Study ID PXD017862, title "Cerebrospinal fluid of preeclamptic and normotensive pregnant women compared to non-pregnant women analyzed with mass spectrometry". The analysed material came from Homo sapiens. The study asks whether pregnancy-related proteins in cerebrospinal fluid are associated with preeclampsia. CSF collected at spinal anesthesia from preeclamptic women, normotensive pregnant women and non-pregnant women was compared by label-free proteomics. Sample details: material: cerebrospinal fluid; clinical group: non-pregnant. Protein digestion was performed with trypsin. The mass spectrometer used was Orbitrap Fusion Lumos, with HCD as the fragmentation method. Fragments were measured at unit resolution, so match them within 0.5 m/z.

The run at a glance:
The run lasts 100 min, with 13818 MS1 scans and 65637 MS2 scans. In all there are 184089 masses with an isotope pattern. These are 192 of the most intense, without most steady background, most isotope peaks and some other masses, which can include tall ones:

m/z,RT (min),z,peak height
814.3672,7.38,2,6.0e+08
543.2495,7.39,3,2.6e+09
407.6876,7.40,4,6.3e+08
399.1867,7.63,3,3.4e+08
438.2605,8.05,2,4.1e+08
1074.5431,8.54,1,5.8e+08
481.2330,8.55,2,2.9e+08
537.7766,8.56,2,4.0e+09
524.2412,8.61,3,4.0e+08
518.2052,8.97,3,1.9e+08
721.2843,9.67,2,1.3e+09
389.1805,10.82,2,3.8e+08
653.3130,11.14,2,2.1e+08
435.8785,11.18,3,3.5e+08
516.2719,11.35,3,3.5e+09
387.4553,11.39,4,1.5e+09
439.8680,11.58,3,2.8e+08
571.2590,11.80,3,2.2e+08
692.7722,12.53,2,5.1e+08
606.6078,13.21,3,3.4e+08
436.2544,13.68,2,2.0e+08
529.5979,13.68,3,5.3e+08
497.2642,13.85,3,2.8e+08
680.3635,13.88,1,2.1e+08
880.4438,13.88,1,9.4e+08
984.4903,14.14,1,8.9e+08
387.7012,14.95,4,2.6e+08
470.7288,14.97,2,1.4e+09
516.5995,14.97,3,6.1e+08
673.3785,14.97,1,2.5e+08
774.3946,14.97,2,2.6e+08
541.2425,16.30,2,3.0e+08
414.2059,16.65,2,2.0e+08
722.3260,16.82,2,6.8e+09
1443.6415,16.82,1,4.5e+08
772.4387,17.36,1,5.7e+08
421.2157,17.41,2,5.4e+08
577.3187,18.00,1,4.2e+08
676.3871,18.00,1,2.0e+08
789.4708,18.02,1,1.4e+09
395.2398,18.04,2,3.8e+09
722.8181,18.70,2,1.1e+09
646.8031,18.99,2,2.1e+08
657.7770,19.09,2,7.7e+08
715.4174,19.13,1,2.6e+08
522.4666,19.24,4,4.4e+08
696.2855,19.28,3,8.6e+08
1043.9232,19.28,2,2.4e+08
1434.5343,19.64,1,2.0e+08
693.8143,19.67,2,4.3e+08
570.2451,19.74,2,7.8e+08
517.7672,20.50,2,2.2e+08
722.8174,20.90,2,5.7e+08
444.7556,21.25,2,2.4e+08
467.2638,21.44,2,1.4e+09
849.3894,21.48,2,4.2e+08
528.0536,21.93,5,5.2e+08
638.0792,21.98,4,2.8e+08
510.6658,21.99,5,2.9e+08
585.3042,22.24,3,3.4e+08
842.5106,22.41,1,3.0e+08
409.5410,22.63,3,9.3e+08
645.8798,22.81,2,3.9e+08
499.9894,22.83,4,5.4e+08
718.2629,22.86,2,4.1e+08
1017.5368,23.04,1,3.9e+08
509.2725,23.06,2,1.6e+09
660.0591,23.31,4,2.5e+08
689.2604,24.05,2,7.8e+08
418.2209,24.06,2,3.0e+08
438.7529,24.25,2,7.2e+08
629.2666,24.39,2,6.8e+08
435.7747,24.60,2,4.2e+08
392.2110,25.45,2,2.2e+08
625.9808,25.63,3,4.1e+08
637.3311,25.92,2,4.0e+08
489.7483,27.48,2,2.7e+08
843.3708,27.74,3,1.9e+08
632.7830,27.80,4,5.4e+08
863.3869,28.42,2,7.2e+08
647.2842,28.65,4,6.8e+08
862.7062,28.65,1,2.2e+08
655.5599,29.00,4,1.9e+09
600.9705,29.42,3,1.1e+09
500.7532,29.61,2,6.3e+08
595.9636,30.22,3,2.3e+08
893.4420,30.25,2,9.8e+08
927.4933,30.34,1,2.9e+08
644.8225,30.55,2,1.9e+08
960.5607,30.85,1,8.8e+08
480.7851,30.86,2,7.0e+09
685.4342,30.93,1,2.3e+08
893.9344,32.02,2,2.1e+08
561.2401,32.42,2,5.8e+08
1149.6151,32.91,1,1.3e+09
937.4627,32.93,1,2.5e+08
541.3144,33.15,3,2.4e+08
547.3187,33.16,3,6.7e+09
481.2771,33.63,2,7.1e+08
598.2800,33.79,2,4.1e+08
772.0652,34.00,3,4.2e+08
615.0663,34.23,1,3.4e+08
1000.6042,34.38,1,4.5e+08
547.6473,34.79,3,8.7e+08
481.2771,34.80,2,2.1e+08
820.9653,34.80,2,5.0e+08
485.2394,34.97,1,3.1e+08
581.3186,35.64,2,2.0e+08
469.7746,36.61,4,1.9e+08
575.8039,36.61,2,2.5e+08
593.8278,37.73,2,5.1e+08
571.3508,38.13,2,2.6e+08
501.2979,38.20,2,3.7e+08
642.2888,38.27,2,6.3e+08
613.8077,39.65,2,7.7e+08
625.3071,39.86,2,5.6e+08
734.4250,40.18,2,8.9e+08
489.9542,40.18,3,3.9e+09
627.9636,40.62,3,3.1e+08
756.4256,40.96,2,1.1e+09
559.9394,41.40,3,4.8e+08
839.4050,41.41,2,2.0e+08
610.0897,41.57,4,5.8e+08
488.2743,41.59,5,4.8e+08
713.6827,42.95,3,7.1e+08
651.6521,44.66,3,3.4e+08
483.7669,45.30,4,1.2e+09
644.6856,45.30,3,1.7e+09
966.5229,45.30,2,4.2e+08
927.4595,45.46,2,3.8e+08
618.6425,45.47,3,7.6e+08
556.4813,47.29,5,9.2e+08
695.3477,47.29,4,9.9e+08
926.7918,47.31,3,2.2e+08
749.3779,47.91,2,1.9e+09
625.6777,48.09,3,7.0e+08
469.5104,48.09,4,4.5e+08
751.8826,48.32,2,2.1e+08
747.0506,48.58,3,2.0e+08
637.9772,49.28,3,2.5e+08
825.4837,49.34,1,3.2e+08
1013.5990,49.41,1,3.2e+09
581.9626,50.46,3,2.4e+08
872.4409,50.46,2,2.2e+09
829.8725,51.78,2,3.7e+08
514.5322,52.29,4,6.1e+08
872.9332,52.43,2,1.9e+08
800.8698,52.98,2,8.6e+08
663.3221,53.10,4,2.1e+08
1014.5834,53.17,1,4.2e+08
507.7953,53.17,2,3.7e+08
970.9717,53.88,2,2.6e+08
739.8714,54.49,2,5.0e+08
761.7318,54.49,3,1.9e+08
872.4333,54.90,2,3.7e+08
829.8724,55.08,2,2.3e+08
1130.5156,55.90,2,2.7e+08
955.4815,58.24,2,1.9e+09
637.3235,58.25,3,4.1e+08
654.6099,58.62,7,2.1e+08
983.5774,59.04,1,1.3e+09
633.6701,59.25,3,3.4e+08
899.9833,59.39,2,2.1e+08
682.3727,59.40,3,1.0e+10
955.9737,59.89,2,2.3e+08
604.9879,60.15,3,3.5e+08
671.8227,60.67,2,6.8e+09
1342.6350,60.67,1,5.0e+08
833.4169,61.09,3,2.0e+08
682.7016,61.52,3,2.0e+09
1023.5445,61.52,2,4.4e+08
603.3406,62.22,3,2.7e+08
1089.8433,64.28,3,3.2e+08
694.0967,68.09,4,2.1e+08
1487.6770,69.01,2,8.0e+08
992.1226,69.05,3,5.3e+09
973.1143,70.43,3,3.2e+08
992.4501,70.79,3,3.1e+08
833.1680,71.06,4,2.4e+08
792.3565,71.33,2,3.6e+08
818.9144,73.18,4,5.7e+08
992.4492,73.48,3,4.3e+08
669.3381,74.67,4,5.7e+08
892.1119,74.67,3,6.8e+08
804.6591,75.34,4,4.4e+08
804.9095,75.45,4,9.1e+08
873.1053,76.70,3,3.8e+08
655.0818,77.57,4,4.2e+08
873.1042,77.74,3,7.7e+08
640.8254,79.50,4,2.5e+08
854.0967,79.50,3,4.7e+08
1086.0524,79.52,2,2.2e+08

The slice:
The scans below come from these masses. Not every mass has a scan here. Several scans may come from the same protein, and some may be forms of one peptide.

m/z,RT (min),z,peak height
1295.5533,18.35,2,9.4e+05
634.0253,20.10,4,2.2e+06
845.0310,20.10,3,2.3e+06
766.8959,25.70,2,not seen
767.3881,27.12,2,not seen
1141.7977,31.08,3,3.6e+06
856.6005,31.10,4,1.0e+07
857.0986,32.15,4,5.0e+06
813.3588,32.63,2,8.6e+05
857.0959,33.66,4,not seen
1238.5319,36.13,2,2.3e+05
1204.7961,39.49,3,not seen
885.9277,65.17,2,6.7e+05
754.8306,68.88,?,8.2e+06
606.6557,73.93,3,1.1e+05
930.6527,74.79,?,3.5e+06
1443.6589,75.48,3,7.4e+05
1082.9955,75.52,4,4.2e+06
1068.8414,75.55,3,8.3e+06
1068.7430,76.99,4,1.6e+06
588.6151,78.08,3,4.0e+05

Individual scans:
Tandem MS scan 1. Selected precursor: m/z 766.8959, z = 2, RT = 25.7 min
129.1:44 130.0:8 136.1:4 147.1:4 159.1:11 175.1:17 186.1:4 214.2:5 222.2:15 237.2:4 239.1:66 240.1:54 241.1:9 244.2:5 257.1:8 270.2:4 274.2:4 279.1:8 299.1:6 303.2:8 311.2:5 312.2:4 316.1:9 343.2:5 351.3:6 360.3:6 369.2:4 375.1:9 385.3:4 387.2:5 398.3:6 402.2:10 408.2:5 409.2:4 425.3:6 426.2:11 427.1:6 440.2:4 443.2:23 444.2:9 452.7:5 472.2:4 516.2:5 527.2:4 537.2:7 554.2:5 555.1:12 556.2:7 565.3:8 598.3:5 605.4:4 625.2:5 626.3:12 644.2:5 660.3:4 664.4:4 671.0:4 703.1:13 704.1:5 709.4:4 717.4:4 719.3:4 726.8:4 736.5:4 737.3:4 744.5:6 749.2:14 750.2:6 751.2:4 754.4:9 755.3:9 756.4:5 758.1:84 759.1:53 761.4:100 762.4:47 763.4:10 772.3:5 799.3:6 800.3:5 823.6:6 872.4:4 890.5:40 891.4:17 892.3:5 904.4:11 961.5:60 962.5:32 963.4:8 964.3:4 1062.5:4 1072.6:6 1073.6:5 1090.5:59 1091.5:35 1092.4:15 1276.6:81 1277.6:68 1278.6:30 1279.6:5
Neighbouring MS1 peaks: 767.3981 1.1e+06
Matched peaks: 175.1 = y1 | 303.2 = y2 | 402.2 = y3 | 565.3 = y4 | 664.4 = y5 | 761.4 = y6 | 890.5 = y7 | 961.5 = y8 | 1090.5 = y9 | 1276.6 = y10 | 703.1 = y11(2+) | 257.1 = b2 | 443.2 = b3 | 772.3 = b6 | 872.4 = y7-H2O | 239.1 = b2-H2O | 426.2 = b3-NH3 | 554.2 = b4-H2O | 555.1 = b4-NH3 | 625.2 = b5-H2O | 626.3 = b5-NH3 | 754.4 = b6-H2O | 758.1 = parent-H2O(2+) | 136.1 = Imm-Y | 159.1 = Imm-W | 444.2 = b3 iso1 | 762.4 = y6 iso1 | 891.4 = y7 iso1 | 962.5 = y8 iso1 | 1091.5 = y9 iso1 | 1277.6 = y10 iso1
Match: QKWEAEPVYVQR, 0.99
Source protein: Zinc-alpha-2-glycoprotein (AZGP1, P25311)

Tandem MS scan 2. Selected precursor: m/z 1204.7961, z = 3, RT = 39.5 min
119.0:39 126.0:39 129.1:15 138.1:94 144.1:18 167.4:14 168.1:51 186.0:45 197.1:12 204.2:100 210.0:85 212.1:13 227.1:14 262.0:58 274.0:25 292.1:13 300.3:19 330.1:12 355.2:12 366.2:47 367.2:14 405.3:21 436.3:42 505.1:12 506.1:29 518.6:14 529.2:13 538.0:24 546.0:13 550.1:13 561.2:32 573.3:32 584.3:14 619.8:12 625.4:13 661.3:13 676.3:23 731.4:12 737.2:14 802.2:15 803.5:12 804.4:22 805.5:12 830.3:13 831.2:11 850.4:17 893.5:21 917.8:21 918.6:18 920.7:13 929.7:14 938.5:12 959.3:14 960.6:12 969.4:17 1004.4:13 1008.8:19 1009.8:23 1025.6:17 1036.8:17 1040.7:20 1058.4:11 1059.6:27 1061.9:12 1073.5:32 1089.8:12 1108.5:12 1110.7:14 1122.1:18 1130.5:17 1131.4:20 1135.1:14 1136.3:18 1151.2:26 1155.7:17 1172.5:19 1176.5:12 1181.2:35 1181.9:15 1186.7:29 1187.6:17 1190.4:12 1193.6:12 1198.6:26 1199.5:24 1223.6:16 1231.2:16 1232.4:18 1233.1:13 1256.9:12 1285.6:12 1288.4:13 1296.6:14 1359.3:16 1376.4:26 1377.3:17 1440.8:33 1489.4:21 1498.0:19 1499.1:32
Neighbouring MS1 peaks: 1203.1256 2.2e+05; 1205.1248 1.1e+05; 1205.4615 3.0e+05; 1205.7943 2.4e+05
Matched peaks: 436.3 = y4 | 573.3 = y5 | 850.4 = y7 | 1073.5 = y16(2+) | 1130.5 = y17(2+) | 1181.2 = y18(2+) | 1376.4 = y21(2+) | 1440.8 = y22(2+) | 262.0 = b2 | 505.1 = b4 | 1288.4 = b20(2+) | 1004.4 = b8-NH3 | 1198.6 = parent-H2O(3+)
Match: TC[+57.0215]QDINEC[+57.0215]ETTNEC[+57.0215]REDEMC[+57.0215]WNYHGGFR at M+1, 0.35 or TC[+57.0215]QDIN[+0.9840]EC[+57.0215]ETTNEC[+57.0215]REDEMC[+57.0215]WNYHGGFR, 0.30 or TC[+57.0215]QDINEC[+57.0215]ETTN[+0.9840]EC[+57.0215]REDEMC[+57.0215]WNYHGGFR, 0.15
Source protein: EGF-containing fibulin-like extracellular matrix protein 1 (EFEMP1, Q12805)

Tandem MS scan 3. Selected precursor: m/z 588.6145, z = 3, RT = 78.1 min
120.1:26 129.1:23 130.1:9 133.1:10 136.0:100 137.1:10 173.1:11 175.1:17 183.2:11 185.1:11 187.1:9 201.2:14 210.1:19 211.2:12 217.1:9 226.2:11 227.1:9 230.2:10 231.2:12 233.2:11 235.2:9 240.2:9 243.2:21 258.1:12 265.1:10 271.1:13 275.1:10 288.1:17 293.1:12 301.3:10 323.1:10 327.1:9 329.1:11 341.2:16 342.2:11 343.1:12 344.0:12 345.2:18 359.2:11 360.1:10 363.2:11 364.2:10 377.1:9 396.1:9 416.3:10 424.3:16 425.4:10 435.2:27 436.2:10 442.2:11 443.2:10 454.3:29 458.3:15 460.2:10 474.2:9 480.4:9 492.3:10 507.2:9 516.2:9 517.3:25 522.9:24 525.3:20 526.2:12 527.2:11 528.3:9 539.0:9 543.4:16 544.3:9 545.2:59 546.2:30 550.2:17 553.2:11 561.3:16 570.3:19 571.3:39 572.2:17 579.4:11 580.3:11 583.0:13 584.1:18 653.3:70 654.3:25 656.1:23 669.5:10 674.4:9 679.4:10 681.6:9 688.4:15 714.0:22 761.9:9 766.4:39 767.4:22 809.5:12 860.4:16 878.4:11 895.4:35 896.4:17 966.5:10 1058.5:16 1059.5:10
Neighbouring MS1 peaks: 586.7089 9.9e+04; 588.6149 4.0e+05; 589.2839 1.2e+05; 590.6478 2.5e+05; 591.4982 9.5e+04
Matched peaks: 175.1 = y1 | 288.1 = y2 | 435.2 = y3 | 550.2 = y4 | 653.3 = y5 | 766.4 = y6 | 895.4 = y7 | 1058.5 = y8 | 201.2 = b2 | 258.1 = b3 | 359.2 = b4 | 543.4 = b6 | 271.1 = y2-NH3 | 341.2 = b4-H2O | 525.3 = b6-H2O | 173.1 = a2 | 120.1 = Imm-F | 136.0 = Imm-Y | 436.2 = y3 iso1 | 654.3 = y5 iso1 | 767.4 = y6 iso1 | 896.4 = y7 iso1 | 1059.5 = y8 iso1
Match: EAGTLAYYEICDFLR, 0.99
Source protein: Chitinase-3-like protein 1 (CHI3L1, P36222)

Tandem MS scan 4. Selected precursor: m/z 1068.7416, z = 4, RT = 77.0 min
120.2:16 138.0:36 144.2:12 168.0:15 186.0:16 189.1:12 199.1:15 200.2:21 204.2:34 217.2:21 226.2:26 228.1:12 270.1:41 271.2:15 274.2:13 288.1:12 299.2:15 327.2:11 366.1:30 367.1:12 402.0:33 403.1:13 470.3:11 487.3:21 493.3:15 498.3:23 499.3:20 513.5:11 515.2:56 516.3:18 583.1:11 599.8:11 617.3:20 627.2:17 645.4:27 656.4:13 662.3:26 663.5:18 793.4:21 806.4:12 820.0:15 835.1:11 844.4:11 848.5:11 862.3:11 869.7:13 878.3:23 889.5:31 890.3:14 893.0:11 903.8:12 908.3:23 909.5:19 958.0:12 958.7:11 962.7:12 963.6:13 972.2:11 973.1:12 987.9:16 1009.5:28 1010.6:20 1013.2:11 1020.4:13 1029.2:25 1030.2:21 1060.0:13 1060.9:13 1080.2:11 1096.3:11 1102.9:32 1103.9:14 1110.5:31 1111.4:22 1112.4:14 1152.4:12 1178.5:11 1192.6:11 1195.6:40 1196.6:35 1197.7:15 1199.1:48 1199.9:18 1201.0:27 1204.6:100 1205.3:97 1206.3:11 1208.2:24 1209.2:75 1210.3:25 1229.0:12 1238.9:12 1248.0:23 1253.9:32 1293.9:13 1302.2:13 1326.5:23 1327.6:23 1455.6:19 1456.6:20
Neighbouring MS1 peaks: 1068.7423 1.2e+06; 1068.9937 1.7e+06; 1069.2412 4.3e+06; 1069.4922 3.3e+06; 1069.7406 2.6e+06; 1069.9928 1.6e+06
Matched peaks: 493.3 = y5 | 656.4 = y6 | 793.4 = y7 | 908.3 = y8 | 1009.5 = y9 | 1110.5 = y10 | 1326.5 = y12 | 1455.6 = y13 | 1102.9 = y20(2+) | 1204.6 = y32(3+) | 217.2 = b2 | 288.1 = b3 | 402.0 = b4 | 515.2 = b5 | 662.3 = b6 | 1178.5 = b21(2+) | 1229.0 = b22(2+) | 199.1 = b2-H2O | 270.1 = b3-H2O | 498.3 = b5-NH3 | 189.1 = a2 | 120.2 = Imm-F | 516.3 = b5 iso1 | 1010.6 = y9 iso1 | 1111.4 = y10 iso1 | 1327.6 = y12 iso1 | 1456.6 = y13 iso1
Match: DTANLFPQTSLTLHMWPDTEGTFNVECLTTDHYTGGMK, 0.98
Source protein: Ceruloplasmin (CP, P00450)

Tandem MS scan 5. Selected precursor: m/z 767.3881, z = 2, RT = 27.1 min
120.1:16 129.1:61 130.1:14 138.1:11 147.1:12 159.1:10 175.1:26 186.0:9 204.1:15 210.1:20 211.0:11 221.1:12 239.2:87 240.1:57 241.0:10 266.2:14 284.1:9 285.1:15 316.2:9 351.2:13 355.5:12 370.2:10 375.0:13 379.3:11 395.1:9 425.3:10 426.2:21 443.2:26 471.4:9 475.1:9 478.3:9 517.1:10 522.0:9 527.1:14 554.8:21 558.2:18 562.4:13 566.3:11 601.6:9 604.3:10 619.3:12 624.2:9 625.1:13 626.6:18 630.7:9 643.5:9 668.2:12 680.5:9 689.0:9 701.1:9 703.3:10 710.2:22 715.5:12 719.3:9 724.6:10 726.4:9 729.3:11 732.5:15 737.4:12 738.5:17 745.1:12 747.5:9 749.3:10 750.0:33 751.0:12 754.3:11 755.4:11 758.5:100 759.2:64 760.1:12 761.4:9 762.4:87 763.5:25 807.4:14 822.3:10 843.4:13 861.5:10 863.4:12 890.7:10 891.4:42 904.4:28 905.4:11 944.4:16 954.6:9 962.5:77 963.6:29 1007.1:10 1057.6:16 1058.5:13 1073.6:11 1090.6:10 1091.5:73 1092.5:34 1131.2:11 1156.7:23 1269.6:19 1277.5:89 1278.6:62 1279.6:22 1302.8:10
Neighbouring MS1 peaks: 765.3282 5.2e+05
Matched peaks: 175.1 = y1 | 566.3 = y4 | 762.4 = y6 | 891.4 = y7 | 962.5 = y8 | 1091.5 = y9 | 1277.5 = y10 | 443.2 = b3 | 239.2 = b2-H2O | 425.3 = b3-H2O | 426.2 = b3-NH3 | 754.3 = b6-H2O | 758.5 = parent-H2O(2+) | 759.2 = parent-NH3(2+) | 159.1 = Imm-W | 763.5 = y6 iso1 | 963.6 = y8 iso1 | 1092.5 = y9 iso1 | 1278.6 = y10 iso1
Match: QKWEAEPVYVQ[+0.9840]R, 0.90
Source protein: Zinc-alpha-2-glycoprotein (AZGP1, P25311)

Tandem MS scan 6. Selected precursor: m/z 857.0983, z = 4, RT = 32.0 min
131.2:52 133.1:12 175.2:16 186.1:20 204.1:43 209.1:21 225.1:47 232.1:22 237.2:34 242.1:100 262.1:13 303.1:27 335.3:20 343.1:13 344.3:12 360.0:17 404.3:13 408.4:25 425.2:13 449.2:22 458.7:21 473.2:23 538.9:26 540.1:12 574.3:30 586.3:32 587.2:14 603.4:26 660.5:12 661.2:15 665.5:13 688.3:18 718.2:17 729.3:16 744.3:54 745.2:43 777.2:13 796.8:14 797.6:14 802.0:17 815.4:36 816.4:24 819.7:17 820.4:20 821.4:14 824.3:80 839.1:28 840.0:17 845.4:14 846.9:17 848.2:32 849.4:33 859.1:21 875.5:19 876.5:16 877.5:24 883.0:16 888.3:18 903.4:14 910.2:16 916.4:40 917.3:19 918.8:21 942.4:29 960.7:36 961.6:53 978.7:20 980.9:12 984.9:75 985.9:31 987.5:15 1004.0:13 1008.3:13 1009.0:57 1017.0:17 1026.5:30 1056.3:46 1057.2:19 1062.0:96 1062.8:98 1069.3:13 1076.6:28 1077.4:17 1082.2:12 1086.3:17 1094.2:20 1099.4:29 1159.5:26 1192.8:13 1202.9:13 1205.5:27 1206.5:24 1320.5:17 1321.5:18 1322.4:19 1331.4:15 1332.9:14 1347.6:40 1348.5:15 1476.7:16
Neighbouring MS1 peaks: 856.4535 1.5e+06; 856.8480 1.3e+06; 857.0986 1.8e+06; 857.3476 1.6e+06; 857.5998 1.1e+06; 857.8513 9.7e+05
Matched peaks: 175.2 = y1 | 449.2 = y3 | 586.3 = y4 | 744.3 = y6 | 815.4 = y7 | 916.4 = y8 | 458.7 = y8(2+) | 1076.6 = y9 | 538.9 = y9(2+) | 1205.5 = y10 | 603.4 = y10(2+) | 1320.5 = y11 | 839.1 = y14(2+) | 918.8 = y15(2+) | 1476.7 = y25(2+) | 984.9 = y25(3+) | 1062.0 = y27(3+) | 242.1 = b2 | 473.2 = b4 | 987.5 = b17-H2O(2+) | 225.1 = y3(2+) or b2-NH3 | 587.2 = y4 iso1 | 816.4 = y7 iso1 | 917.3 = y8 iso1 | 1077.4 = y9 iso1 | 1206.5 = y10 iso1
Match: IQC[+57.0215]AAGYEQSEHN[+0.9840]VC[+57.0215]QDIDEC[+57.0215]TAGTHNC[+57.0215]R at M+1, 0.70 or IQC[+57.0215]AAGYEQ[+0.9840]SEHNVC[+57.0215]QDIDEC[+57.0215]TAGTHNC[+57.0215]R at M+1, 0.15
Source protein: EGF-containing fibulin-like extracellular matrix protein 1 (EFEMP1, Q12805)

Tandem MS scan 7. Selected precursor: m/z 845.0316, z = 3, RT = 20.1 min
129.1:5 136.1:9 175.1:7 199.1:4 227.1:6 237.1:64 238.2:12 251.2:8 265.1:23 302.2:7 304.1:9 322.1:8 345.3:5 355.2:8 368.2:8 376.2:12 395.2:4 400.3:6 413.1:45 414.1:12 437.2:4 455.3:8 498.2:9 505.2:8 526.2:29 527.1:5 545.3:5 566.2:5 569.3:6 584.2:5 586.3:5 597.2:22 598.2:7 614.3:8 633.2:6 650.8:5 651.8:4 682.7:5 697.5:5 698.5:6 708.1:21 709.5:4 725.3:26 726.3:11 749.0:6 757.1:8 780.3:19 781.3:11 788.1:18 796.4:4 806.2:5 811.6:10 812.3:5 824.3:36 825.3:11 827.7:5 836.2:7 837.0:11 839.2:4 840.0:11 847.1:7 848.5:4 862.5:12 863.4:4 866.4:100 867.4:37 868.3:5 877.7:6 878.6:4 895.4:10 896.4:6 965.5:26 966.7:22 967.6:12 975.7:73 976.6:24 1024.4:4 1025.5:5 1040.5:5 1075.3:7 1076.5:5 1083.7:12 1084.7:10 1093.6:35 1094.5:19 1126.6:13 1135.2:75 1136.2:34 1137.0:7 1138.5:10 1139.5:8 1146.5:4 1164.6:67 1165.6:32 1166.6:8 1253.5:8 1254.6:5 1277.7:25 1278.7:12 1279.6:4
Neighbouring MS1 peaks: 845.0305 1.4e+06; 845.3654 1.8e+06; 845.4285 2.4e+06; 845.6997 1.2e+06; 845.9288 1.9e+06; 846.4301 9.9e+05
Matched peaks: 175.1 = y1 | 376.2 = y3 | 505.2 = y4 | 633.2 = y5 | 780.3 = y6 | 895.4 = y7 | 1024.4 = y8 | 1138.5 = y9 | 1253.5 = y10 | 862.5 = y14(2+) | 975.7 = y16(2+) | 1083.7 = y18(2+) | 1135.2 = y19(2+) | 757.1 = y19(3+) | 265.1 = b2 | 368.2 = b3 | 455.3 = b4 | 584.2 = b5 | 698.5 = b12(2+) | 437.2 = b4-H2O | 566.2 = b5-H2O | 237.1 = a2 | 811.6 = y20(3+) or b14-NH3(2+) | 136.1 = Imm-Y | 781.3 = y6 iso1 | 896.4 = y7 iso1 | 1139.5 = y9 iso1 | 1254.6 = y10 iso1
Match: TYCSEPEKVDKDNEDFQESNR, 0.99
Source protein: Ceruloplasmin (CP, P00450)

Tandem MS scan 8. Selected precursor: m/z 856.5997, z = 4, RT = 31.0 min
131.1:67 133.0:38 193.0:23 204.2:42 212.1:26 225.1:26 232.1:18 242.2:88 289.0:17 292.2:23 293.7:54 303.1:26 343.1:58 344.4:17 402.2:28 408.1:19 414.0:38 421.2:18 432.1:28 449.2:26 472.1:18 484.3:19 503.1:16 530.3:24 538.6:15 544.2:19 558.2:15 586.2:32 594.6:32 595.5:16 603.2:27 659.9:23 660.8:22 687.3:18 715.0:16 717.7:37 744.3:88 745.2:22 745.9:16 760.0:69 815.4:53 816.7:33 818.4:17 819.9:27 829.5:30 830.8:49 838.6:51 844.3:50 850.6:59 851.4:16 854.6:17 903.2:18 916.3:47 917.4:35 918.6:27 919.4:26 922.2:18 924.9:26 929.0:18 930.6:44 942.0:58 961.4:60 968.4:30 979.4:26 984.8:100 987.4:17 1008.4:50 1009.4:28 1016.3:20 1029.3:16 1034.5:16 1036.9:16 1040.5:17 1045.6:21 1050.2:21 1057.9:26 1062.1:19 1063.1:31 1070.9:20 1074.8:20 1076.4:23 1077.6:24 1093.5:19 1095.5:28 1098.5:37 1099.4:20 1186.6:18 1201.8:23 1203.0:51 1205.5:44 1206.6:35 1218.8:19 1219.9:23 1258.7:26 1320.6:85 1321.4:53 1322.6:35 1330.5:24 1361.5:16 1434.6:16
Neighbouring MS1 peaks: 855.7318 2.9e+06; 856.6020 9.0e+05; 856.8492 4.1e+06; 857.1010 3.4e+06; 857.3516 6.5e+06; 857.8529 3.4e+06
Matched peaks: 449.2 = y3 | 586.2 = y4 | 293.7 = y4(2+) | 687.3 = y5 | 344.4 = y5(2+) | 744.3 = y6 | 815.4 = y7 | 916.3 = y8 | 1076.4 = y9 | 1205.5 = y10 | 1320.6 = y11 | 968.4 = y16(2+) | 844.3 = y21(3+) | 1330.5 = y22(2+) | 942.0 = y23(3+) | 984.8 = y25(3+) | 1008.4 = y26(3+) | 242.2 = b2 | 402.2 = b3 | 544.2 = b5 | 225.1 = b2-NH3 or y3(2+) | 745.2 = y6 iso1 | 917.4 = y8 iso1 | 1206.6 = y10 iso1 | 1321.4 = y11 iso1
Match: IQC[+57.0215]AAGYEQSEHNVC[+57.0215]QDIDEC[+57.0215]TAGTHNC[+57.0215]R, 0.99
Source protein: EGF-containing fibulin-like extracellular matrix protein 1 (EFEMP1, Q12805)

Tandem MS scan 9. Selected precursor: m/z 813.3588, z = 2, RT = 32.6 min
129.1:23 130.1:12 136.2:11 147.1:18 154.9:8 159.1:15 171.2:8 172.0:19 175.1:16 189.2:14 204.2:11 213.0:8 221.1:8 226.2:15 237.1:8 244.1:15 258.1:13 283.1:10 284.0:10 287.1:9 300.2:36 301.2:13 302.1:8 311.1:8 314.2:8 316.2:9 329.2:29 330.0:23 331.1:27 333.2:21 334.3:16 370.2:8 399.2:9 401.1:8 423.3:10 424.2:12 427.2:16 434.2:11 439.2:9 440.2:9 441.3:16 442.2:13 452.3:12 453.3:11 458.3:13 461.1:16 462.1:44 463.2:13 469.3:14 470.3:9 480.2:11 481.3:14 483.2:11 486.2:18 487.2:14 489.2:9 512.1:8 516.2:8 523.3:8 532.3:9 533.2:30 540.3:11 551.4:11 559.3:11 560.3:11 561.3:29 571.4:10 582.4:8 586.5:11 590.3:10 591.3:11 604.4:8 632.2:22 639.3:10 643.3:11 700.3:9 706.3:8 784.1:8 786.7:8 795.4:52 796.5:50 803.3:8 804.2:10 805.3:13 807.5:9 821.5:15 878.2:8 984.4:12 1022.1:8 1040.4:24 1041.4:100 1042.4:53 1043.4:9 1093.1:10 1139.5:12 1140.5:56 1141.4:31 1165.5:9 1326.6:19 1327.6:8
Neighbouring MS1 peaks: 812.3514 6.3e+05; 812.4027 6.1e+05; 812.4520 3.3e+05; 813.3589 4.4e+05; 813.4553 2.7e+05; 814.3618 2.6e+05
Matched peaks: 147.1 = y1 | 333.2 = y3 | 462.1 = y4 | 591.3 = y5 | 706.3 = y6 | 821.5 = y7 | 984.4 = y8 | 1041.4 = y9 | 1140.5 = y10 | 1326.6 = y11 | 172.0 = b2 | 300.2 = b3 | 486.2 = b4 | 805.3 = b7 | 129.1 = y1-H2O | 316.2 = y3-NH3 | 803.3 = y7-H2O | 154.9 = b2-NH3 | 283.1 = b3-NH3 | 469.3 = b4-NH3 | 458.3 = a4 | 136.2 = Imm-Y | 159.1 = Imm-W | 463.2 = y4 iso1 | 1042.4 = y9 iso1 | 1141.4 = y10 iso1 | 1327.6 = y11 iso1
Match: GNQWVGYDDQ[+0.9840]ESVK, 0.85
Source protein: Chitinase-3-like protein 1 (CHI3L1, P36222)

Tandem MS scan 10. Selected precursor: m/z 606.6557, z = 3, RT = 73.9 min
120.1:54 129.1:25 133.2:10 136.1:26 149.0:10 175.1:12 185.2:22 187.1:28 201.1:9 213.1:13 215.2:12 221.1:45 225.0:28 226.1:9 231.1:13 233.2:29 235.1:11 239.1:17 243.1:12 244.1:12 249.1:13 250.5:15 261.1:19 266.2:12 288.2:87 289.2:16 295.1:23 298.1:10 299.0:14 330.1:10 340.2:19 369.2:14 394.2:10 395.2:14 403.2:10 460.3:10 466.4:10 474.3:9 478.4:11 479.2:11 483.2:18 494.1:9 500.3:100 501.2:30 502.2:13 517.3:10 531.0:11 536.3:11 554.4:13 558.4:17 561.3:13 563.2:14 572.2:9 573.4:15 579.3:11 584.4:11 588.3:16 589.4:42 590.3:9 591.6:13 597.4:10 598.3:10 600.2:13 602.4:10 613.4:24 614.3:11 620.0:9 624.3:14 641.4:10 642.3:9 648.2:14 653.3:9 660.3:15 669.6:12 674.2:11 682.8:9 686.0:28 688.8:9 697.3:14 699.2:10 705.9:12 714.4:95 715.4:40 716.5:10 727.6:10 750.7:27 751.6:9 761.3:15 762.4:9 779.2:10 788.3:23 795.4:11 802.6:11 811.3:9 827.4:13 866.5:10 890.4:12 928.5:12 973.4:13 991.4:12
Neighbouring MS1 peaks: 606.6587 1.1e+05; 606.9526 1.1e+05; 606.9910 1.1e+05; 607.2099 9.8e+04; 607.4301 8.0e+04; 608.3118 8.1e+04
Matched peaks: 175.1 = y1 | 288.2 = y2 | 403.2 = y3 | 500.3 = y4 | 613.4 = y5 | 714.4 = y6 | 928.5 = y8 | 261.1 = b2 | 648.2 = b5 | 761.3 = b6 | 890.4 = b7 | 991.4 = b8 | 697.3 = y6-NH3 | 243.1 = b2-H2O | 233.2 = a2 | 120.1 = Imm-F | 501.2 = y4 iso1 | 614.3 = y5 iso1 | 715.4 = y6 iso1 | 762.4 = b6 iso1
Match: FLEQ[+0.9840]ELETITIPDLR, 0.95
Source protein: Phospholipid transfer protein (PLTP, P55058)

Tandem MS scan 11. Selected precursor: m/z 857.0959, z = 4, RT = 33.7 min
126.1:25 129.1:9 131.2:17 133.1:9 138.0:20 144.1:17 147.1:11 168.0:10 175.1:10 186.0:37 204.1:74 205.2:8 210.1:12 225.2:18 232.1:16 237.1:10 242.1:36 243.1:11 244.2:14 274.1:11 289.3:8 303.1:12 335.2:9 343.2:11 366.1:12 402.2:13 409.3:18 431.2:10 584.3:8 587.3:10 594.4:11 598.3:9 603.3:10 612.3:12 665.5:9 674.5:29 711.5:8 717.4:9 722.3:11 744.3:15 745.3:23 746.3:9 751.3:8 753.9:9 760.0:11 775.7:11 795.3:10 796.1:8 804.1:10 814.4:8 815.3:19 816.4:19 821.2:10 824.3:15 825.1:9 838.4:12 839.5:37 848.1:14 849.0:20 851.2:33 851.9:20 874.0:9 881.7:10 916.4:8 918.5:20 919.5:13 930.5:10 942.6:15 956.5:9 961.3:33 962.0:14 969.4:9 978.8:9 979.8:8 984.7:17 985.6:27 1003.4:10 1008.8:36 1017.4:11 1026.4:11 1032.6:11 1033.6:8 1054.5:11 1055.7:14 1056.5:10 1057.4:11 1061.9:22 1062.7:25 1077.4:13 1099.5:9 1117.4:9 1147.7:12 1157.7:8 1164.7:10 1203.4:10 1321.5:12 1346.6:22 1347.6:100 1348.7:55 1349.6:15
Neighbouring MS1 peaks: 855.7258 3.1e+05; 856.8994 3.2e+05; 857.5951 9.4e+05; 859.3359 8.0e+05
Matched peaks: 175.1 = y1 | 335.2 = y2 | 587.3 = y4 | 745.3 = y6 | 1077.4 = y9 | 1321.5 = y11 | 969.4 = y16(2+) | 1026.4 = y17(2+) | 1008.8 = y26(3+) | 242.1 = b2 | 402.2 = b3 | 1003.4 = b9-H2O
Match: IQC[+57.0215]AAGYEQSEHNVC[+57.0215]Q[+0.9840]DIDEC[+57.0215]TAGTHN[+0.9840]C[+57.0215]R, 0.35 or IQC[+57.0215]AAGYEQSEHNVC[+57.0215]QDIDEC[+57.0215]TAGTHN[+0.9840]C[+57.0215]R at M+1, 0.30 or IQC[+57.0215]AAGYEQSEHN[+0.9840]VC[+57.0215]QDIDEC[+57.0215]TAGTHN[+0.9840]C[+57.0215]R, 0.25
Source protein: EGF-containing fibulin-like extracellular matrix protein 1 (EFEMP1, Q12805)

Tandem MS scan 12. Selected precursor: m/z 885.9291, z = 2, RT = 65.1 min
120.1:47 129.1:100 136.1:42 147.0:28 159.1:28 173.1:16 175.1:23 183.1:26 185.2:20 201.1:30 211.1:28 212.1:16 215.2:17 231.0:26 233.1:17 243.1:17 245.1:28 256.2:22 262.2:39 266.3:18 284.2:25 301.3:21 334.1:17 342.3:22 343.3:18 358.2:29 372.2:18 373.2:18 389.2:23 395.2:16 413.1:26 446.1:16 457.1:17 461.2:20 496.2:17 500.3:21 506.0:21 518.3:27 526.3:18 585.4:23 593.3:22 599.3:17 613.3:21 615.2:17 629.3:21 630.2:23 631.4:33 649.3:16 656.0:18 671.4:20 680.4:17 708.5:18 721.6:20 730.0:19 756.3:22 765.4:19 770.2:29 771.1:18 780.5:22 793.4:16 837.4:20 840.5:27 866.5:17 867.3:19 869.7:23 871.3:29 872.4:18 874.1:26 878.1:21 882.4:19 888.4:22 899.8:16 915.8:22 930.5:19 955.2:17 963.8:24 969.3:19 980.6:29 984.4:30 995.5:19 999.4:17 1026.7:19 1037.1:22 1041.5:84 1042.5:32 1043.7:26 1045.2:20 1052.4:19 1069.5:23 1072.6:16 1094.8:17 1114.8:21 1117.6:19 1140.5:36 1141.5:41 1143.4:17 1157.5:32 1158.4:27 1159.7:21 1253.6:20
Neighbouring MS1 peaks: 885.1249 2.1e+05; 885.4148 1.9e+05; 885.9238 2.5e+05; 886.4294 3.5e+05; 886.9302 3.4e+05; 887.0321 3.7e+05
Matched peaks: 262.2 = y2 | 593.3 = y5 | 756.3 = y6 | 871.3 = y7 | 984.4 = y8 | 1041.5 = y9 | 1140.5 = y10 | 1253.6 = y11 | 175.1 = b2 | 389.2 = b4 | 518.3 = b5 | 631.4 = b6 | 256.2 = b3-H2O | 500.3 = b5-H2O | 613.3 = b6-H2O | 882.4 = b9-H2O | 147.0 = a2 | 136.1 = Imm-Y | 872.4 = y7 iso1 | 1042.5 = y9 iso1
Match: SSVDELVGIDYSLMKD, 0.99
Source protein: Phospholipid transfer protein (PLTP, P55058)

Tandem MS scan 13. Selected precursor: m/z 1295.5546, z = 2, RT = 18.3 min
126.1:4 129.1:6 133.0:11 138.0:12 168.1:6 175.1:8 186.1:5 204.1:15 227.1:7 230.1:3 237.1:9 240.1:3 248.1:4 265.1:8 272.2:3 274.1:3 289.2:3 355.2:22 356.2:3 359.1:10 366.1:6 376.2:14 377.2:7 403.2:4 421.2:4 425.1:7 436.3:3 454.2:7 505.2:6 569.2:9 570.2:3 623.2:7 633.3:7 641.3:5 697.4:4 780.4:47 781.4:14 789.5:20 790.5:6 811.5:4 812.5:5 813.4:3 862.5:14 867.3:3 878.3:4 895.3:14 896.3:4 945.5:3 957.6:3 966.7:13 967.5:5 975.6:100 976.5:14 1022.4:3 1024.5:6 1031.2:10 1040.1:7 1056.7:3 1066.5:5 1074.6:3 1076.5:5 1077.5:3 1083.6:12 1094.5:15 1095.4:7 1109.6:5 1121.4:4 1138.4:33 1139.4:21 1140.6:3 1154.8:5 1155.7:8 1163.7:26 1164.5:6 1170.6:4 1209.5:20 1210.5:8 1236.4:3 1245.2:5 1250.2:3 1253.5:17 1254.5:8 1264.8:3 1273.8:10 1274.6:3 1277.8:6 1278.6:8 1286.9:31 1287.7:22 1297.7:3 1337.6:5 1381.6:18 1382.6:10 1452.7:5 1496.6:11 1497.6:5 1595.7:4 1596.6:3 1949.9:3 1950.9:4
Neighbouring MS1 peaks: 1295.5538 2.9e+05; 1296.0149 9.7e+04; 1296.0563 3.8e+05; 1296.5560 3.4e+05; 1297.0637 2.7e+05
Compared with scan 7, the neutral mass is about 57.02 Da heavier. Shared peaks include that scan's y6, y7, y8, y9, y10, y14(2+), y16(2+) and y18(2+). Shifted by that mass, divided by the ion's charge: that scan's b3 to 425.1, b5 to 641.3, y19(2+) to 1163.7.
Matched peaks: 175.1 = y1 | 289.2 = y2 | 376.2 = y3 | 505.2 = y4 | 633.3 = y5 | 780.4 = y6 | 895.3 = y7 | 1024.5 = y8 | 1138.4 = y9 | 1253.5 = y10 | 1381.6 = y11 | 1496.6 = y12 | 1595.7 = y13 | 862.5 = y14(2+) | 1949.9 = y16 | 975.6 = y16(2+) | 1040.1 = y17(2+) | 1083.6 = y18(2+) | 1163.7 = y19(2+) | 1245.2 = y20(2+) | 265.1 = b2 | 425.1 = b3 | 641.3 = b5 | 867.3 = b7 | 1094.5 = b9 | 1209.5 = b10 | 1337.6 = b11 | 1452.7 = b12 | 272.2 = y2-NH3 | 359.1 = y3-NH3 | 878.3 = y7-NH3 | 1121.4 = y9-NH3 | 1236.4 = y10-NH3 | 789.5 = y13-H2O(2+) | 966.7 = y16-H2O(2+) | 1031.2 = y17-H2O(2+) | 248.1 = b2-NH3 | 623.2 = b5-H2O | 1076.5 = b9-H2O | 237.1 = a2 | 1066.5 = a9 | 1286.9 = parent-H2O(2+) | 781.4 = y6 iso1 | 896.3 = y7 iso1 | 1095.4 = b9 iso1 | 1139.4 = y9 iso1 | 1210.5 = b10 iso1 | 1254.5 = y10 iso1 | 1382.6 = y11 iso1 | 1497.6 = y12 iso1 | 1596.6 = y13 iso1 | 1950.9 = y16 iso1
Match: TYC[+57.0215]SEPEKVDKDNEDFQESNR, 0.99
Source protein: Ceruloplasmin (CP, P00450)

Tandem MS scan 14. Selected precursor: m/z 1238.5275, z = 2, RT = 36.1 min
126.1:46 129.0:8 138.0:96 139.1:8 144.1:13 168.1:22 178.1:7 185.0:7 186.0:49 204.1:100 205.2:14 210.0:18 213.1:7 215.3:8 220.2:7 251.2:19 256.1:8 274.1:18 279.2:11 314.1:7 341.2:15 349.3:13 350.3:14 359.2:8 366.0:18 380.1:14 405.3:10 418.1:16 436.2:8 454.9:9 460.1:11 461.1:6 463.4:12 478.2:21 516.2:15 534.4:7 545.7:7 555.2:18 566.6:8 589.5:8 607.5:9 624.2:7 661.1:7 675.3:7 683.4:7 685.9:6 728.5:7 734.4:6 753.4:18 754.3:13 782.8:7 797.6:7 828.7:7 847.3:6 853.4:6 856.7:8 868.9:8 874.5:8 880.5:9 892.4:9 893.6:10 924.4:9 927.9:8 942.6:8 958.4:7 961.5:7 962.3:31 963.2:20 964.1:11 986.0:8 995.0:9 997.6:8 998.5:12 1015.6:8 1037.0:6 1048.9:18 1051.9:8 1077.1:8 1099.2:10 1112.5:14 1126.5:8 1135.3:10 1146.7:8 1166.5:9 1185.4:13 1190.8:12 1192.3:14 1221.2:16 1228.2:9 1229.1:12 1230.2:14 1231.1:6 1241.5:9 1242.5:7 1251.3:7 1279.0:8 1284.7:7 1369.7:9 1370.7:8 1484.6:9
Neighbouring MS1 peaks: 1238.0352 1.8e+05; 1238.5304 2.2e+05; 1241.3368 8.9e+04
Matched peaks: 349.3 = y3 | 478.2 = y4 | 753.4 = y6 | 1112.5 = y9 | 1241.5 = y10 | 1369.7 = y11 | 1484.6 = y12 | 962.3 = y16(2+) | 279.2 = b2 | 380.1 = b3 | 892.4 = b8 | 129.0 = y1-H2O | 847.3 = y14-H2O(2+) | 534.4 = b5-H2O | 874.5 = b8-H2O | 251.2 = a2 | 1229.1 = parent-H2O(2+) | 1242.5 = y10 iso1 | 1370.7 = y11 iso1
Match: MFTTAPDQVDKEDEDFQESN[+0.9840]K at M+1, 0.85
Source protein: Ceruloplasmin (CP, P00450)

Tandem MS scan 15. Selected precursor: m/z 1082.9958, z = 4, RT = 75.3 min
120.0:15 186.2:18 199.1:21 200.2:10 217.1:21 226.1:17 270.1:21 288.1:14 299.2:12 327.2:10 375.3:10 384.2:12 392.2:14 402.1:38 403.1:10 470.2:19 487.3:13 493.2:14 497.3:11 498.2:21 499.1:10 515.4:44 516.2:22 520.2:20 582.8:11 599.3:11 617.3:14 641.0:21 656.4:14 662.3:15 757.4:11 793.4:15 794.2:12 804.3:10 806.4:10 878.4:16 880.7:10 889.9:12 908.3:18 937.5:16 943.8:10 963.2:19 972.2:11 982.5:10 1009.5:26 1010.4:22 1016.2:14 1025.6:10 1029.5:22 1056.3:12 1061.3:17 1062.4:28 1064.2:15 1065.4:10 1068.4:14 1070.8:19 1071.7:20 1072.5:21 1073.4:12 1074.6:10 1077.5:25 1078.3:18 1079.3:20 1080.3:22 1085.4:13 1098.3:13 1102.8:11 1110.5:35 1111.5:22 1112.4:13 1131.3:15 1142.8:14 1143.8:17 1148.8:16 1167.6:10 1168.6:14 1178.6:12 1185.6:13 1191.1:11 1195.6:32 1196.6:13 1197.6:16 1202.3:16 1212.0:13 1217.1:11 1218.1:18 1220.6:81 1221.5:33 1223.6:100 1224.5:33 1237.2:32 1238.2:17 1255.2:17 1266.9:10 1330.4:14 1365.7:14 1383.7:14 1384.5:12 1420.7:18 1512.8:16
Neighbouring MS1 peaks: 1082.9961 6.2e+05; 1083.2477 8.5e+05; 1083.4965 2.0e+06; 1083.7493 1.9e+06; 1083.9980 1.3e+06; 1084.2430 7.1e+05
Against scan 4, the neutral mass is about 57.02 Da heavier. Recurring here: scan 4's b6, b21(2+), y5, y6, y7, y8, y9 and y10. Moved by the same mass, divided by the ion's charge: scan 4's y12 to 1383.7, y13 to 1512.8, y20(2+) to 1131.3.
Matched peaks: 392.2 = y4 | 493.2 = y5 | 656.4 = y6 | 793.4 = y7 | 908.3 = y8 | 1009.5 = y9 | 1110.5 = y10 | 1223.6 = y11 | 1383.7 = y12 | 1512.8 = y13 | 806.4 = y14(2+) | 1016.2 = y18(2+) | 1131.3 = y20(2+) | 1237.2 = y22(2+) | 1330.4 = y23(2+) | 217.1 = b2 | 288.1 = b3 | 402.1 = b4 | 515.4 = b5 | 662.3 = b6 | 1178.6 = b21(2+) | 199.1 = b2-H2O | 270.1 = b3-H2O | 384.2 = b4-H2O | 498.2 = b5-NH3 | 120.0 = Imm-F | 403.1 = b4 iso1 | 1111.5 = y10 iso1 | 1224.5 = y11 iso1 | 1384.5 = y12 iso1
Match: DTANLFPQTSLTLHMWPDTEGTFNVEC[+57.0215]LTTDHYTGGMK, 0.99
Source protein: Ceruloplasmin (CP, P00450)

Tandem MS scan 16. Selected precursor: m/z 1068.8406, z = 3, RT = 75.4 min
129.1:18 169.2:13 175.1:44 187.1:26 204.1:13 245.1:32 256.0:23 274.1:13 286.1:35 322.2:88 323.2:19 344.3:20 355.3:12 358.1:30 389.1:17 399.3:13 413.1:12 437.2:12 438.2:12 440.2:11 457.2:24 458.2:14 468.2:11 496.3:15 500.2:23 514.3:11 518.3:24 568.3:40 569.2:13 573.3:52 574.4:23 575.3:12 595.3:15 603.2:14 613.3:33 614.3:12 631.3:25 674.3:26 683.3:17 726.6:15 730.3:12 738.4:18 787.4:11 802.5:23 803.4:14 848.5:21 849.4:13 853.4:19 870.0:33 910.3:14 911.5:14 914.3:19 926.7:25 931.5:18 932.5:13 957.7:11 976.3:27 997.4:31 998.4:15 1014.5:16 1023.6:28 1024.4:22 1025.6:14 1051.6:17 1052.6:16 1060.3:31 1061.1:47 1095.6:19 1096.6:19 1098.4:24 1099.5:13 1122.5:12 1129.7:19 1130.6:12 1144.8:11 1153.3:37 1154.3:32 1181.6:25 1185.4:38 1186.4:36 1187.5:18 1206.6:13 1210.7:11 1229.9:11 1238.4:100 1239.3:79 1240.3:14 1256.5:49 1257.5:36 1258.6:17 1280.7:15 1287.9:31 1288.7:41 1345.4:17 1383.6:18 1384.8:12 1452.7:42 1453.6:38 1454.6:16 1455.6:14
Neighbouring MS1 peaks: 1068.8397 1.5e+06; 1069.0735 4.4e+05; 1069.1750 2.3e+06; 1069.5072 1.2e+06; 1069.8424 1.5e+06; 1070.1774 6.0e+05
Relative to scan 12, the neutral mass is about 1433.66 Da heavier. Shared peaks include scan 12's b4, b5 and b6.
Matched peaks: 175.1 = y1 | 322.2 = y2 | 437.2 = y3 | 568.3 = y4 | 683.3 = y5 | 910.3 = y7 | 997.4 = y8 | 1098.4 = y9 | 1185.4 = y10 | 1256.5 = y11 | 1452.7 = y13 | 848.5 = y15(2+) | 1014.5 = y18(2+) | 1153.3 = y20(2+) | 1238.4 = y22(2+) | 1287.9 = y23(2+) | 274.1 = b3 | 389.1 = b4 | 518.3 = b5 | 631.3 = b6 | 730.3 = b7 | 787.4 = b8 | 500.2 = b5-H2O | 613.3 = b6-H2O | 1095.6 = y19(2+) or b21-H2O(2+) | 569.2 = y4 iso1 | 614.3 = b6-H2O iso1 | 998.4 = y8 iso1 | 1099.5 = y9 iso1 | 1257.5 = y11 iso1 | 1453.6 = y13 iso1
Match: SSVDELVGIDYSLMKDPVASTSNLDMDFR, 0.99
Source protein: Phospholipid transfer protein (PLTP, P55058)

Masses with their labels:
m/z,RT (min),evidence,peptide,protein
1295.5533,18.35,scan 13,TYC[+57.0215]SEPEKVDKDNEDFQESNR,CP
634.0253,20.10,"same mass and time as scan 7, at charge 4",TYCSEPEKVDKDNEDFQESNR,CP
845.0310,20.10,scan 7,TYCSEPEKVDKDNEDFQESNR,CP
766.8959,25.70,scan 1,QKWEAEPVYVQR,AZGP1
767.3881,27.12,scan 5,QKWEAEPVYVQ[+0.9840]R,AZGP1
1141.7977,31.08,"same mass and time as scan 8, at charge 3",IQC[+57.0215]AAGYEQSEHNVC[+57.0215]QDIDEC[+57.0215]TAGTHNC[+57.0215]R,EFEMP1
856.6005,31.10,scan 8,IQC[+57.0215]AAGYEQSEHNVC[+57.0215]QDIDEC[+57.0215]TAGTHNC[+57.0215]R,EFEMP1
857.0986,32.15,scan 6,IQC[+57.0215]AAGYEQSEHN[+0.9840]VC[+57.0215]QDIDEC[+57.0215]TAGTHNC[+57.0215]R at M+1 (uncertain),EFEMP1
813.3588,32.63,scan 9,GNQWVGYDDQ[+0.9840]ESVK,CHI3L1
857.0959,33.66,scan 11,IQC[+57.0215]AAGYEQSEHNVC[+57.0215]Q[+0.9840]DIDEC[+57.0215]TAGTHN[+0.9840]C[+57.0215]R (modification uncertain),EFEMP1
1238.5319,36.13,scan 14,MFTTAPDQVDKEDEDFQESN[+0.9840]K at M+1,CP
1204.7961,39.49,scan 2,TC[+57.0215]QDINEC[+57.0215]ETTNEC[+57.0215]REDEMC[+57.0215]WNYHGGFR at M+1 (modification uncertain),EFEMP1
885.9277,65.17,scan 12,SSVDELVGIDYSLMKD,PLTP
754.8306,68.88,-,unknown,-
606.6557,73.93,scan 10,FLEQ[+0.9840]ELETITIPDLR,PLTP
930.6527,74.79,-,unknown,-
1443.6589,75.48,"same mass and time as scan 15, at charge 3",DTANLFPQTSLTLHMWPDTEGTFNVEC[+57.0215]LTTDHYTGGMK,CP
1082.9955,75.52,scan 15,DTANLFPQTSLTLHMWPDTEGTFNVEC[+57.0215]LTTDHYTGGMK,CP
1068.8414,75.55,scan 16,SSVDELVGIDYSLMKDPVASTSNLDMDFR,PLTP
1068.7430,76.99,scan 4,DTANLFPQTSLTLHMWPDTEGTFNVECLTTDHYTGGMK,CP
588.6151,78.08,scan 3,EAGTLAYYEICDFLR,CHI3L1

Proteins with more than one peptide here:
- Scans 2, 6, 8 and 11: 2 peptides of EGF-containing fibulin-like extracellular matrix protein 1 (EFEMP1, Q12805). These scans cover residues 157-185 and 331-358 of its 493 residues.
- Scans 3 and 9: 2 peptides of Chitinase-3-like protein 1 (CHI3L1, P36222). These scans cover residues 290-304 and 322-335 of its 383 residues.
- Scans 4, 7, 13, 14 and 15: 3 peptides of Ceruloplasmin (CP, P00450). These scans cover residues 238-258, 599-619 and 673-710 of its 1065 residues.
- Scans 10, 12 and 16: 3 peptides of Phospholipid transfer protein (PLTP, P55058). These scans cover residues 41-55 and 207-235 of its 493 residues.